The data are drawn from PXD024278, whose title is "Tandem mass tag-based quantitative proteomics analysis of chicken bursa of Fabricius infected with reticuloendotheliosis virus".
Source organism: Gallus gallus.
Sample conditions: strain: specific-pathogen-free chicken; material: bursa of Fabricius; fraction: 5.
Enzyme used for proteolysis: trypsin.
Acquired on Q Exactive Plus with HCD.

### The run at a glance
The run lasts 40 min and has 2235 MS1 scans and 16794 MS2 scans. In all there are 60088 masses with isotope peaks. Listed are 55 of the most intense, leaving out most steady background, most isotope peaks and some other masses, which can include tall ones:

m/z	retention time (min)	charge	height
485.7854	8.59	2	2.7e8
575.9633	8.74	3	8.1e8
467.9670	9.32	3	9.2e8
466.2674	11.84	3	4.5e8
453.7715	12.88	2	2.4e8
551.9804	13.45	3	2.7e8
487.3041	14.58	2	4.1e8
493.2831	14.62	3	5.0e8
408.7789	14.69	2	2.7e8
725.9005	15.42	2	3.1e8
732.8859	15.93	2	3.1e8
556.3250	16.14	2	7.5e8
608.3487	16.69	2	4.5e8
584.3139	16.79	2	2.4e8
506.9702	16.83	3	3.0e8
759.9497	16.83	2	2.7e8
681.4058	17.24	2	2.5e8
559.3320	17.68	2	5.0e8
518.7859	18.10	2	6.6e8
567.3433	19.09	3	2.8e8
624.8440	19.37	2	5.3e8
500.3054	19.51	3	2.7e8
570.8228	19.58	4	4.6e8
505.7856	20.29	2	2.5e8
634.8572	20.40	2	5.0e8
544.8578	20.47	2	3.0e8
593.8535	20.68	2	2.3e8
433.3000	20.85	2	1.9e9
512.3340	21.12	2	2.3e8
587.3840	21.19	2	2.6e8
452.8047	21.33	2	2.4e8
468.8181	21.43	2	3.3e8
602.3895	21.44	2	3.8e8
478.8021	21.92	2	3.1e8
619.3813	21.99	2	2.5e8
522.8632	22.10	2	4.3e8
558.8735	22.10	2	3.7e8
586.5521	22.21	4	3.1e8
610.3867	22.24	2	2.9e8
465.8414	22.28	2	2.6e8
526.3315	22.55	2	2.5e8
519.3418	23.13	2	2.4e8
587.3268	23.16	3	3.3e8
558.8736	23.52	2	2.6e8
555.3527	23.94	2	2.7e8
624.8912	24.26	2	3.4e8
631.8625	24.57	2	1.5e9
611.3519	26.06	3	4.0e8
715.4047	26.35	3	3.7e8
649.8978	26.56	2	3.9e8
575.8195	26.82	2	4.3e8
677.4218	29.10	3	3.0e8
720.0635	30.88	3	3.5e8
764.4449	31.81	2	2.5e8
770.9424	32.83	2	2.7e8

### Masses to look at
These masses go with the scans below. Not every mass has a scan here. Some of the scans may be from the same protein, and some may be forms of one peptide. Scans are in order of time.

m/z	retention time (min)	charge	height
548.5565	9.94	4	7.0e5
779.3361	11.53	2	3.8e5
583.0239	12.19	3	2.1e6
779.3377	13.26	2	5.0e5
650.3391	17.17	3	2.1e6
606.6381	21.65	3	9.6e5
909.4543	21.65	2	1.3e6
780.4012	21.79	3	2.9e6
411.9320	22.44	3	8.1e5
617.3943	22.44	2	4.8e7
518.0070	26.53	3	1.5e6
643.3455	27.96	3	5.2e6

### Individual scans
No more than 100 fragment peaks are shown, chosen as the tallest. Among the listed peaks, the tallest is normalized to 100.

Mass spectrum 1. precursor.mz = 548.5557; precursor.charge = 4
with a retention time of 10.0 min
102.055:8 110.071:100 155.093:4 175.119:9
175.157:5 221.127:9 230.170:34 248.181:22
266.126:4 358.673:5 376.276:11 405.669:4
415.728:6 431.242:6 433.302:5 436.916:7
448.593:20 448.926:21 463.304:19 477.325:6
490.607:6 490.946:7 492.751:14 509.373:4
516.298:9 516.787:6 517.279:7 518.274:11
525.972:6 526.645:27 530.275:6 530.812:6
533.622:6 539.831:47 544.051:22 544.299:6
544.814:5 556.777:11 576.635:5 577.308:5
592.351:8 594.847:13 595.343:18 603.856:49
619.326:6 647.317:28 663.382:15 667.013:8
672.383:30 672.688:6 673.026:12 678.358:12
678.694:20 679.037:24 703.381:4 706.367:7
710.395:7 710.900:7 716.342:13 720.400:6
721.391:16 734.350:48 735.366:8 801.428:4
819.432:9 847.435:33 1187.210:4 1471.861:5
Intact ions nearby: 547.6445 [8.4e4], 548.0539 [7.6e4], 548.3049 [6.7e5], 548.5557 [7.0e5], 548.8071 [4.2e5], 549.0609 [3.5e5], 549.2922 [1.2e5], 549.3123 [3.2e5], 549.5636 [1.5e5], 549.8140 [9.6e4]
Interpreted peaks:
* 376.276 = y1 +K(+229.16)
* 463.304 = y2 +S
* 592.351 = y3 +E
* 721.391 = y4 +E
* 539.831 = y5++ +K(+229.16)
* 603.856 = y6++ +Q
* 672.383 = y7++ +H
* 448.593 = y7+++
* 431.242 = b2 +(+229.16)-NS
* 518.274 = b3 +S
* 647.317 = b4 +E
* 734.350 = b5 +S
* 847.435 = b6 +L
* 492.751 = b7++ +H
* 556.777 = b8++ +Q
* 490.607 = b9+++ +K(+229.16)
* 533.622 = b10+++ +E
* 576.635 = b11+++ +E
* 703.381 = y4-H2O
* 594.847 = y6-H2O++
* 595.343 = y6-NH3++
* 663.382 = y7-H2O++
* 716.342 = b5-H2O
* 619.326 = a4
* 544.051 = precursor-NH3++++
* 266.126 = internal HQ
* 102.055 = immonium E
* 110.071 = immonium H
* 230.170 = whole tag
* 448.926 = y7+++ 13C
* 490.946 = b9+++ 13C
* 544.299 = precursor-NH3++++ 13C
Putative peptide: (+229.16)-NSSESLHQK(+229.16)EESK(+229.16) selected as M+1 (near certain)

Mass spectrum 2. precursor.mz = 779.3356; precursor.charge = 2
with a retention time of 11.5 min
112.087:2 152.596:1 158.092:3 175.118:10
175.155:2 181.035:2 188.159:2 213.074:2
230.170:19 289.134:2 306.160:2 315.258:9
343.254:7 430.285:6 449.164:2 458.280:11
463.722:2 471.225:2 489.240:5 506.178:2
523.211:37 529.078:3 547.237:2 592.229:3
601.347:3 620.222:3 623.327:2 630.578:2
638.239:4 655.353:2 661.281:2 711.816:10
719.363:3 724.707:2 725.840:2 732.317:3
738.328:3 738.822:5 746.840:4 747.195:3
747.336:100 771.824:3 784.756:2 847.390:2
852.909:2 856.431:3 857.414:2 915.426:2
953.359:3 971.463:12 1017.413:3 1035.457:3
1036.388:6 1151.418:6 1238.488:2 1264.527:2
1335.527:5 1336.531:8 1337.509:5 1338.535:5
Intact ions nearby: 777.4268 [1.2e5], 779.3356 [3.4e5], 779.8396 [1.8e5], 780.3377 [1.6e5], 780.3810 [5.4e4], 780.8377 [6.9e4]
Interpreted peaks:
* 175.118 = y1 +R
* 306.160 = y2 +M
* 523.211 = y4 +GC(+57.02)
* 638.239 = y5 +N(+0.98)
* 953.359 = y8 +NSN
* 343.254 = b1 +(+229.16)-I
* 458.280 = b2 +D
* 719.363 = b4 +M(+15.99)N
* 1035.457 = b7 +SNN(+0.98)
* 158.092 = y1-NH3
* 289.134 = y2-NH3
* 449.164 = y3-NH3
* 506.178 = y4-NH3
* 1036.388 = y9-CH4SO
* 1151.418 = y10-CH4SO
* 856.431 = b6-CH4SO
* 971.463 = b7-CH4SO
* 315.258 = a1
* 430.285 = a2
* 747.336 = precursor-CH4SO++
* 112.087 = immonium R-NH3
* 230.170 = whole tag
Putative peptide: (+229.16)-IDM(+15.99)NSNN(+0.98)GC(+57.02)MR (near certain)

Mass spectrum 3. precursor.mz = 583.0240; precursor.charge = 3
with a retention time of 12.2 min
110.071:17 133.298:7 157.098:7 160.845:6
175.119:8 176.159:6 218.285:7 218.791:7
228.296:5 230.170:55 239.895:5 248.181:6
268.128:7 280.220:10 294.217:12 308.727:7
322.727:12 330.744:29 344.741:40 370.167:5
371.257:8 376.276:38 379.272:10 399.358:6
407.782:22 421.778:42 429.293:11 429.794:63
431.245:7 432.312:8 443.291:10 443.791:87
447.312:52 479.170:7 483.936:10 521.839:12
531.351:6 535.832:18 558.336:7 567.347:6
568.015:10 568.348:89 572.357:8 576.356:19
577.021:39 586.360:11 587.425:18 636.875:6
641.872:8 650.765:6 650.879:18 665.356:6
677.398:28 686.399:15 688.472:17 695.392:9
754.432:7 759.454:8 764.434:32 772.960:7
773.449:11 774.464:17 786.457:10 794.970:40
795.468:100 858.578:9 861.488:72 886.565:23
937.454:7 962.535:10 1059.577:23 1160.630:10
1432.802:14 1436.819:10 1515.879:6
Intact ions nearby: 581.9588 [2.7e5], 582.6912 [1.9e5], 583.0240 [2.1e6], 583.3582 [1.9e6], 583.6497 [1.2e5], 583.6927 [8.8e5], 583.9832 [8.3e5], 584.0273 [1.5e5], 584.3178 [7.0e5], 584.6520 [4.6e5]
Interpreted peaks:
* 376.276 = y1 +K(+229.16)
* 447.312 = y2 +A
* 576.356 = y3 +E
* 677.398 = y4 +T
* 764.434 = y5 +S
* 861.488 = y6 +P
* 431.245 = y6++
* 962.535 = y7 +T
* 1059.577 = y8 +P
* 1160.630 = y9 +T
* 587.425 = b1 +(+229.16)-K(+229.16)
* 294.217 = b1++
* 688.472 = b2 +T
* 344.741 = b2++
* 886.565 = b4 +PT
* 443.791 = b4++
* 535.832 = b6++ +PS
* 586.360 = b7++ +T
* 650.879 = b8++ +E
* 686.399 = b9++ +A
* 558.336 = y3-H2O
* 641.872 = b8-H2O++
* 858.578 = a4
* 577.021 = precursor-H2O+++
* 230.170 = whole tag
Putative peptide: (+229.16)-K(+229.16)TPTPSTEAK(+229.16) (near certain)

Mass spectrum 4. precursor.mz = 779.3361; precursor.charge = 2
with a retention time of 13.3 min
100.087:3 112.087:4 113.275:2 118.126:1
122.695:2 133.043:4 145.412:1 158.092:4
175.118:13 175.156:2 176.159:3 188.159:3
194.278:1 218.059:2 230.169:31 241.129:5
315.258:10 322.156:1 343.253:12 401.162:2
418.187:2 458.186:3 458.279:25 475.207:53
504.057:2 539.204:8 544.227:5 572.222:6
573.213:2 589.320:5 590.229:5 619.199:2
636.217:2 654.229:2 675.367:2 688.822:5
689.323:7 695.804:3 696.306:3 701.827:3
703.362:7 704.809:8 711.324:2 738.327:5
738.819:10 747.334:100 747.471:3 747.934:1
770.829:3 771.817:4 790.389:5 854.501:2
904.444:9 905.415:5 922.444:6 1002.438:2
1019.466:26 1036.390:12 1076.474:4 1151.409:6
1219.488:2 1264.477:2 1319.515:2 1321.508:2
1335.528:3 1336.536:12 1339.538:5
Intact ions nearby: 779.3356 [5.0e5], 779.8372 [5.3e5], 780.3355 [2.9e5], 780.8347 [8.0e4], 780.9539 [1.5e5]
The same precursor as scan 2, but 2 min later. A modification may sit on another residue here, which would move the fragments between the two sites. The peaks in common include that scan's b1, b2 and y1.
Interpreted peaks:
* 175.118 = y1 +R
* 322.156 = y2 +M(+15.99)
* 539.204 = y4 +GC(+57.02)
* 654.229 = y5 +N(+0.98)
* 343.253 = b1 +(+229.16)-I
* 458.279 = b2 +D
* 589.320 = b3 +M
* 703.362 = b4 +N
* 790.389 = b5 +S
* 904.444 = b6 +N
* 1019.466 = b7 +N(+0.98)
* 1076.474 = b8 +G
* 158.092 = y1-NH3
* 418.187 = y3-CH4SO
* 475.207 = y4-CH4SO
* 590.229 = y5-CH4SO
* 1036.390 = y9-CH4SO
* 1002.438 = b7-NH3
* 1219.488 = b9-NH3
* 315.258 = a1
* 675.367 = a4
* 747.334 = precursor-CH4SO++
* 770.829 = precursor-NH3++
* 112.087 = immonium R-NH3
* 133.043 = immonium C(cam)
* 230.169 = whole tag
Putative peptide: (+229.16)-IDMNSNN(+0.98)GC(+57.02)M(+15.99)R (near certain)

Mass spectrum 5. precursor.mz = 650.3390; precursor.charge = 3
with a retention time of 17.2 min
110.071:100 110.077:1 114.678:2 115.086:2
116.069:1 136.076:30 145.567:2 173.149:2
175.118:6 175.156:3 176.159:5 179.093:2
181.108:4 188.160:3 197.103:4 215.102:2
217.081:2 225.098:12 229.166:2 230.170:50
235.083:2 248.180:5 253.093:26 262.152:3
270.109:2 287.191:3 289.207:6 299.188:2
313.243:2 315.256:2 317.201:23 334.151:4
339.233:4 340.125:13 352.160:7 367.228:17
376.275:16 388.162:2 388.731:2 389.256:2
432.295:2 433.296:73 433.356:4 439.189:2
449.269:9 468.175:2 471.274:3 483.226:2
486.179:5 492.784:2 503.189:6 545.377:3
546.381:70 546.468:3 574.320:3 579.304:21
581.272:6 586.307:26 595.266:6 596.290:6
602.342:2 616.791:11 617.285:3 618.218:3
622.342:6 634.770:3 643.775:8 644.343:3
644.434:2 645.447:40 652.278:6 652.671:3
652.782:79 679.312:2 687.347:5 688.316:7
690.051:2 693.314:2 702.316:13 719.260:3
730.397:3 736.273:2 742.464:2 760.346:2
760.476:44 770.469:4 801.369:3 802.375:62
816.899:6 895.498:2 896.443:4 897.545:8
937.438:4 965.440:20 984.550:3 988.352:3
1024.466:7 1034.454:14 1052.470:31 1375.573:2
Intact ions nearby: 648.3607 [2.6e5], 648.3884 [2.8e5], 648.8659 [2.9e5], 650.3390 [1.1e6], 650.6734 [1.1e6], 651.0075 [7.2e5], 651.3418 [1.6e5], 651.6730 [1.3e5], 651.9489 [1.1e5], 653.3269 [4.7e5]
Interpreted peaks:
* 376.275 = y1 +K(+229.16)
* 433.296 = y2 +G
* 546.381 = y3 +I
* 645.447 = y4 +V
* 760.476 = y5 +D
* 449.269 = y6++ +H
* 492.784 = y7++ +S
* 574.320 = y8++ +Y
* 816.899 = y13++
* 317.201 = b1 +(+229.16)-S
* 471.274 = b3 +PG
* 586.307 = b4 +D
* 687.347 = b5 +T
* 802.375 = b6 +D
* 965.440 = b7 +Y
* 1052.470 = b8 +S
* 595.266 = b9++ +H
* 652.782 = b10++ +D
* 702.316 = b11++ +V
* 742.464 = y5-H2O
* 1034.454 = b8-H2O
* 643.775 = b10-H2O++
* 693.314 = b11-H2O++
* 289.207 = a1
* 937.438 = a7
* 197.103 = internal SH-CO
* 215.102 = internal DV
* 217.081 = internal DT
* 225.098 = internal SH
* 253.093 = internal HD
* 270.109 = internal PGD
* 340.125 = internal SHD
* 352.160 = internal HDV
* 388.162 = internal YSH
* 486.179 = internal PGDTD
* 503.189 = internal DYSH
* 110.071 = immonium H
* 136.076 = immonium Y
* 230.170 = whole tag
Putative peptide: (+229.16)-SPGDTDYSHDVIGK(+229.16) (near certain)

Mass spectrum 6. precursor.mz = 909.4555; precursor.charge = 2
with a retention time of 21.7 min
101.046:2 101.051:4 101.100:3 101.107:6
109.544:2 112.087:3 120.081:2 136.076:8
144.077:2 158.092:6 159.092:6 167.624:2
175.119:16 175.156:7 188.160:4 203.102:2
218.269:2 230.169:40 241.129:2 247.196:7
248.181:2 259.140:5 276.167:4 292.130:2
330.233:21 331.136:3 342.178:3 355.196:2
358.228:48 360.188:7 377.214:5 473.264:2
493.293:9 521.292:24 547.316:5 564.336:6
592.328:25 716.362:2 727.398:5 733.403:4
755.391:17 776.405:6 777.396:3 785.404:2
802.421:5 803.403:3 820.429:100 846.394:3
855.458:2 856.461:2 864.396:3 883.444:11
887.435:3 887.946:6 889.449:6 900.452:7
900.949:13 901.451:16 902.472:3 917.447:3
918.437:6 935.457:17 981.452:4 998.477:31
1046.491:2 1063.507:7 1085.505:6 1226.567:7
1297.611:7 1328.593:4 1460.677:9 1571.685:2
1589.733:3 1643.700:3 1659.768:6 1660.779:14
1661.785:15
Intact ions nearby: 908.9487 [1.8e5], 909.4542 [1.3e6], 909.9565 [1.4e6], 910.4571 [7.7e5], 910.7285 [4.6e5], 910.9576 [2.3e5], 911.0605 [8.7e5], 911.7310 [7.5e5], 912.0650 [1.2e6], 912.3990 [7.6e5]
Interpreted peaks:
* 175.119 = y1 +R
* 276.167 = y2 +T
* 377.214 = y3 +T
* 547.316 = y5 +GI
* 733.403 = y6 +W
* 820.429 = y7 +S
* 935.457 = y8 +N(+0.98)
* 1063.507 = y9 +Q
* 1226.567 = y10 +Y
* 1297.611 = y11 +A
* 1460.677 = y12 +Y
* 358.228 = b1 +(+229.16)-Q
* 521.292 = b2 +Y
* 592.328 = b3 +A
* 755.391 = b4 +Y
* 883.444 = b5 +Q
* 998.477 = b6 +N(+0.98)
* 1085.505 = b7 +S
* 1328.593 = b9 +WG
* 158.092 = y1-NH3
* 259.140 = y2-NH3
* 360.188 = y3-NH3
* 473.264 = y4-NH3
* 716.362 = y6-NH3
* 802.421 = y7-H2O
* 803.403 = y7-NH3
* 917.447 = y8-H2O
* 918.437 = y8-NH3
* 1046.491 = y9-NH3
* 981.452 = b6-NH3
* 330.233 = a1
* 493.293 = a2
* 564.336 = a3
* 727.398 = a4
* 855.458 = a5
* 900.452 = precursor-H2O++
* 900.949 = precursor-NH3++
* 203.102 = internal TT
* 292.130 = internal YQ
* 112.087 = immonium R-NH3
* 136.076 = immonium Y
* 159.092 = immonium W
* 230.169 = whole tag
* 856.461 = a5 13C
* 901.451 = precursor-NH3++ 13C
Putative peptide: (+229.16)-QYAYQN(+0.98)SWGITTR (near certain)

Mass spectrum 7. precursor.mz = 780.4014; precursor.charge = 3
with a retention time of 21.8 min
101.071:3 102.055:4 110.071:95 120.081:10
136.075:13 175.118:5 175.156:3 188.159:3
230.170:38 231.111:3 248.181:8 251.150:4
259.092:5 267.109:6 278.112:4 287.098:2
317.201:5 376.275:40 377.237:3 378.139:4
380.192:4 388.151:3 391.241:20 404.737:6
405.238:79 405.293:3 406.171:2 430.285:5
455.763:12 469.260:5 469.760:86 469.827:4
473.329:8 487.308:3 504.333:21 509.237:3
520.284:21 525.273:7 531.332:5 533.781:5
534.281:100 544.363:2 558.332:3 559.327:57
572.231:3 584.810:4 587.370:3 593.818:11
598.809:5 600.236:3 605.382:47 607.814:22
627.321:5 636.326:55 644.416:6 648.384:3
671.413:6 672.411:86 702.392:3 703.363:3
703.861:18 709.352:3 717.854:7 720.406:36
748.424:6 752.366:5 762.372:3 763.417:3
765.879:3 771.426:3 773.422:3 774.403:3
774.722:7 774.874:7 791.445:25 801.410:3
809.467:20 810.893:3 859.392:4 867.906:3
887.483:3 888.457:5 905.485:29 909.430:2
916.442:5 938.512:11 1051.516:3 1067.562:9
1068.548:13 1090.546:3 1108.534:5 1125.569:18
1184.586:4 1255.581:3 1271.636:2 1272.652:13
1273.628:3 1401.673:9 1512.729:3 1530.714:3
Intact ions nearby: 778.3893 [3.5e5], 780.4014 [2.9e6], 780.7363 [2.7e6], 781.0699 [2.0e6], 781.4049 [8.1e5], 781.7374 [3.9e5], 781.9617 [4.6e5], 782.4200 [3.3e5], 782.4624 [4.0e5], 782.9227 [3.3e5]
Interpreted peaks:
* 376.275 = y1 +K(+229.16)
* 504.333 = y2 +Q
* 605.382 = y3 +T
* 720.406 = y4 +D
* 791.445 = y5 +A
* 905.485 = y6 +N
* 1068.548 = y7 +Y
* 1125.569 = y8 +G
* 1401.673 = y10 +EF
* 1530.714 = y11 +E
* 317.201 = b1 +(+229.16)-S
* 430.285 = b2 +L
* 559.327 = b3 +E
* 672.411 = b4 +L
* 809.467 = b5 +H
* 405.238 = b5++
* 938.512 = b6 +E
* 469.760 = b6++
* 1067.562 = b7 +E
* 534.281 = b7++
* 607.814 = b8++ +F
* 1271.636 = b9 +G
* 636.326 = b9++
* 717.854 = b10++ +Y
* 774.874 = b11++ +N
* 867.906 = b13++ +AD
* 487.308 = y2-NH3
* 587.370 = y3-H2O
* 702.392 = y4-H2O
* 887.483 = y6-H2O
* 888.457 = y6-NH3
* 1051.516 = y7-NH3
* 1108.534 = y8-NH3
* 525.273 = b7-H2O++
* 598.809 = b8-H2O++
* 627.321 = b9-H2O++
* 859.392 = b13-NH3++
* 909.430 = b14-H2O++
* 531.332 = a3
* 644.416 = a4
* 774.403 = precursor-H2O+++
* 774.722 = precursor-NH3+++
* 251.150 = internal LH
* 259.092 = internal EE
* 267.109 = internal HE
* 278.112 = internal YN
* 380.192 = internal ELH
* 406.171 = internal GYNA
* 509.237 = internal ELHE
* 101.071 = immonium Q
* 102.055 = immonium E
* 110.071 = immonium H
* 120.081 = immonium F
* 136.075 = immonium Y
* 230.170 = whole tag
Putative peptide: (+229.16)-SLELHEEFGYNADTQK(+229.16) (near certain)

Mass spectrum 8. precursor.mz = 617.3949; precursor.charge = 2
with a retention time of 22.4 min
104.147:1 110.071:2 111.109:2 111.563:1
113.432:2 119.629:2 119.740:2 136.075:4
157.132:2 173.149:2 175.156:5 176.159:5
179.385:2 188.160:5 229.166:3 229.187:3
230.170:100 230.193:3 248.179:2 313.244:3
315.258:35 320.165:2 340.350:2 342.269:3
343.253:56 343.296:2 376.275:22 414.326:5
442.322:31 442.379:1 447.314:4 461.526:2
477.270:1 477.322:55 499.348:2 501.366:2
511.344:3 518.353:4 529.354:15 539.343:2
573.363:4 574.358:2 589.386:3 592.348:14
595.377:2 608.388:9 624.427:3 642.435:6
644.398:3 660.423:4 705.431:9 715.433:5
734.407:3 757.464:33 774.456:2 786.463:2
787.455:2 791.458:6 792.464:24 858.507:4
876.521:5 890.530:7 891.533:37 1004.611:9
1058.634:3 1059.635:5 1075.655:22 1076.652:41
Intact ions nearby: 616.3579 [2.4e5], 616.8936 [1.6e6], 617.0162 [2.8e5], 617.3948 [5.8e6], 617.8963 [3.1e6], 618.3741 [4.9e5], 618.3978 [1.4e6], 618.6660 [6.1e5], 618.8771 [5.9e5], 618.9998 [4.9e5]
Interpreted peaks:
* 376.275 = y1 +K(+229.16)
* 477.322 = y2 +T
* 592.348 = y3 +D
* 705.431 = y4 +I
* 792.464 = y5 +S
* 891.533 = y6 +V
* 343.253 = b1 +(+229.16)-I
* 442.322 = b2 +V
* 529.354 = b3 +S
* 642.435 = b4 +I
* 757.464 = b5 +D
* 858.507 = b6 +T
* 774.456 = y5-H2O
* 511.344 = b3-H2O
* 624.427 = b4-H2O
* 315.258 = a1
* 414.326 = a2
* 608.388 = precursor-H2O++
* 230.170 = whole tag
Putative peptide: (+229.16)-IVSIDTK(+229.16) (near certain)

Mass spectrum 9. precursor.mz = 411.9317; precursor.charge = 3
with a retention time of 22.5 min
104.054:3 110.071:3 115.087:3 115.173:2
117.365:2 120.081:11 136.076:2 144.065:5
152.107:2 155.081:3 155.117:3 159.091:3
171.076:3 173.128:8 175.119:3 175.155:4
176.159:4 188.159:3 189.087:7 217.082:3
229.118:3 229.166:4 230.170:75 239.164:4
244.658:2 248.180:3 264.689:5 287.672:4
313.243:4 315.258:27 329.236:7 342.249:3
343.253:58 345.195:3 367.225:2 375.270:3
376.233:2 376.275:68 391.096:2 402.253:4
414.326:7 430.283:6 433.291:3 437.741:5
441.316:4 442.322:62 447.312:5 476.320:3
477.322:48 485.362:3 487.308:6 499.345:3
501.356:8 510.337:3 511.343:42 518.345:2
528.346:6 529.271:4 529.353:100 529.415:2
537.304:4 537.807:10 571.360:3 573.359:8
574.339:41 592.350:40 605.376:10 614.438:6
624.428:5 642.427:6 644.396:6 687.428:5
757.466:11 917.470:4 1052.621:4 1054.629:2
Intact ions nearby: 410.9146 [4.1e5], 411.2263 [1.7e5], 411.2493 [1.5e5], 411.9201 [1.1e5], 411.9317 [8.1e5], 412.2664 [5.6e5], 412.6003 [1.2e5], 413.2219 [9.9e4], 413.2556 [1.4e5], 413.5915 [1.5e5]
The same neutral mass as scan 8, in a different charge state and at about the same time. The peaks in common include scan 8's b1, b2, b3, b5, y1, y2 and y3.
Interpreted peaks:
* 376.275 = y1 +K(+229.16)
* 477.322 = y2 +T
* 239.164 = y2++
* 592.350 = y3 +D
* 343.253 = b1 +(+229.16)-I
* 442.322 = b2 +V
* 529.353 = b3 +S
* 757.466 = b5 +ID
* 574.339 = y3-H2O
* 287.672 = y3-H2O++
* 687.428 = y4-H2O
* 511.343 = b3-H2O
* 624.428 = b4-H2O
* 315.258 = a1
* 414.326 = a2
* 501.356 = a3
* 189.087 = internal DT-CO
* 217.082 = internal DT
* 229.118 = internal ID
* 230.170 = whole tag
Putative peptide: (+229.16)-IVSIDTK(+229.16) (very likely)

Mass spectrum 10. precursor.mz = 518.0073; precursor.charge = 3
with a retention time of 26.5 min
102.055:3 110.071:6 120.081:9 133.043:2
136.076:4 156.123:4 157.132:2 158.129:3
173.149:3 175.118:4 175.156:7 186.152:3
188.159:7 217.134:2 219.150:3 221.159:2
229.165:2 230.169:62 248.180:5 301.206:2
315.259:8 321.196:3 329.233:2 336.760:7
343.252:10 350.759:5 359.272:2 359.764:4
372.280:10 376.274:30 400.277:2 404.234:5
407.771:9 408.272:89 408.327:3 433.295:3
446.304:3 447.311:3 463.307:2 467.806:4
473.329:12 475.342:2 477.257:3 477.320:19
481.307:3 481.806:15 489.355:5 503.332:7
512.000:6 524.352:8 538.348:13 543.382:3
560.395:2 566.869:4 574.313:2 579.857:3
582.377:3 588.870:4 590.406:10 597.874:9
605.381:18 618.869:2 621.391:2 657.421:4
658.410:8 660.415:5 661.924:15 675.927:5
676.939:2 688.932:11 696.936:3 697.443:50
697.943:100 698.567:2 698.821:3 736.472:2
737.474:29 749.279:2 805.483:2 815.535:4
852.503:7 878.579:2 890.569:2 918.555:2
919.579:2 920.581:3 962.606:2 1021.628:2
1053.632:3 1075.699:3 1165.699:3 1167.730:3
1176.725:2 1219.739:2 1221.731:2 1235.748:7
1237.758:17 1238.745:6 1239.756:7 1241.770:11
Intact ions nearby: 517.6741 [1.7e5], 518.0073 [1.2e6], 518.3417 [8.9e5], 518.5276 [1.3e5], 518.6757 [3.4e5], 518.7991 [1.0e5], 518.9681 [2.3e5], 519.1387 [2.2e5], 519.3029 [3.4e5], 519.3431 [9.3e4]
Interpreted peaks:
* 376.274 = y1 +K(+229.16)
* 477.320 = y2 +T
* 590.406 = y3 +L
* 737.474 = y4 +F
* 852.503 = y5 +D
* 350.759 = b2++ +(+229.16)-K(+229.16)I
* 815.535 = b3 +D
* 408.272 = b3++
* 962.606 = b4 +F
* 481.806 = b4++
* 538.348 = b5++ +L
* 1176.725 = b6 +T
* 588.870 = b6++
* 512.000 = precursor-H2O+++
* 120.081 = immonium F
* 230.169 = whole tag
Putative peptide: (+229.16)-K(+229.16)IDFLTK(+229.16) (very likely)

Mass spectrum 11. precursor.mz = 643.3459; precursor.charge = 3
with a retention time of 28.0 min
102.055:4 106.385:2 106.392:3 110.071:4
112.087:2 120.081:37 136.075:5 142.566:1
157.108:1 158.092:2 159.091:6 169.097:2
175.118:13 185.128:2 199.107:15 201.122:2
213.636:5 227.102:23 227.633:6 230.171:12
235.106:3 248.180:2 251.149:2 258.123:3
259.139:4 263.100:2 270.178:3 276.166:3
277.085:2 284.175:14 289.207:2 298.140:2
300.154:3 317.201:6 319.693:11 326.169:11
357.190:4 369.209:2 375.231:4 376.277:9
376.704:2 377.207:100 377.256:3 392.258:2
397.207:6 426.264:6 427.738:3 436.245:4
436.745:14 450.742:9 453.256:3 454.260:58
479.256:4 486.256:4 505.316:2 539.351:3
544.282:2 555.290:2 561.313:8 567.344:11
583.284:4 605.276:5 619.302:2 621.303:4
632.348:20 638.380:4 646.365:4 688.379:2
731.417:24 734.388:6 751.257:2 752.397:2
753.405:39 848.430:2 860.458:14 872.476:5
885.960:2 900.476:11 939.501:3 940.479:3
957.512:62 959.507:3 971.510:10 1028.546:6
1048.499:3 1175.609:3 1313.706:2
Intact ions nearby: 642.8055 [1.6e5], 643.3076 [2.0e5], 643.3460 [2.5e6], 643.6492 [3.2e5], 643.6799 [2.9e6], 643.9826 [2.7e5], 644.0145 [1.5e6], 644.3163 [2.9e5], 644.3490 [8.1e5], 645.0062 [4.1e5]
Interpreted peaks:
* 175.118 = y1 +R
* 276.166 = y2 +T
* 375.231 = y3 +V
* 561.313 = y4 +W
* 632.348 = y5 +A
* 731.417 = y6 +V
* 860.458 = y7 +E
* 957.512 = y8 +P
* 479.256 = y8++
* 1028.546 = y9 +A
* 1175.609 = y10 +F
* 317.201 = b1 +(+229.16)-S
* 454.260 = b2 +H
* 227.633 = b2++
* 567.344 = b3 +I
* 284.175 = b3++
* 638.380 = b4 +A
* 319.693 = b4++
* 753.405 = b5 +D
* 377.207 = b5++
* 900.476 = b6 +F
* 450.742 = b6++
* 971.510 = b7 +A
* 486.256 = b7++
* 157.108 = y1-H2O
* 158.092 = y1-NH3
* 259.139 = y2-NH3
* 544.282 = y4-NH3
* 939.501 = y8-H2O
* 940.479 = y8-NH3
* 436.245 = b2-H2O
* 289.207 = a1
* 426.264 = a2
* 539.351 = a3
* 872.476 = a6
* 169.097 = internal AP
* 185.128 = internal IA
* 199.107 = internal PE-CO
* 201.122 = internal VT
* 227.102 = internal PE
* 235.106 = internal DF-CO
* 251.149 = internal HI
* 258.123 = internal AW
* 263.100 = internal DF
* 298.140 = internal APE
* 300.154 = internal IAD
* 326.169 = internal PEV
* 357.190 = internal VAW
* 397.207 = internal APEV
* 583.284 = internal PEVAW
* 102.055 = immonium E
* 110.071 = immonium H
* 112.087 = immonium R-NH3
* 120.081 = immonium F
* 159.091 = immonium W
* 230.171 = whole tag
Putative peptide: (+229.16)-SHIADFAPEVAWVTR (near certain)

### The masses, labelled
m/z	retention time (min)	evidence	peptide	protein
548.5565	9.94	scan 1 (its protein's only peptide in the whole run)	(+229.16)-NSSESLHQK(+229.16)EESK(+229.16) selected as M+1	SVIL (rests on one peptide)
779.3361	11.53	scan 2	(+229.16)-IDM(+15.99)NSNN(+0.98)GC(+57.02)MR	EPRS
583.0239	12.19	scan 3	(+229.16)-K(+229.16)TPTPSTEAK(+229.16)	MAP1B
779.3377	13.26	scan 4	(+229.16)-IDMNSNN(+0.98)GC(+57.02)M(+15.99)R	EPRS
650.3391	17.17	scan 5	(+229.16)-SPGDTDYSHDVIGK(+229.16)	MAP1B
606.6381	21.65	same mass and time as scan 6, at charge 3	(+229.16)-QYAYQN(+0.98)SWGITTR	EPRS
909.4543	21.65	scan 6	(+229.16)-QYAYQN(+0.98)SWGITTR	EPRS
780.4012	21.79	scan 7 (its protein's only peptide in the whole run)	(+229.16)-SLELHEEFGYNADTQK(+229.16)	ARFIP1 (rests on one peptide)
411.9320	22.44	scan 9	(+229.16)-IVSIDTK(+229.16)	EPRS
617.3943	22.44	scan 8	(+229.16)-IVSIDTK(+229.16)	EPRS
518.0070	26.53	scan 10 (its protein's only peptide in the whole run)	(+229.16)-K(+229.16)IDFLTK(+229.16)	PFDN5 (rests on one peptide)
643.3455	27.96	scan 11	(+229.16)-SHIADFAPEVAWVTR	EPRS

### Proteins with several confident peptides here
- Scans 2, 4, 6, 8, 9 and 11: 4 peptides of Bifunctional glutamate/proline--tRNA ligase (EPRS, A0A3Q2TSP8). These scans cover residues 342-352, 594-600, 1269-1283 and 1443-1455 of its 1689 residues.
- Scans 3 and 5: 2 peptides of Microtubule associated protein 1B (MAP1B, A0A8V0YEB8). These scans cover residues 813-822 and 2066-2079 of its 2562 residues.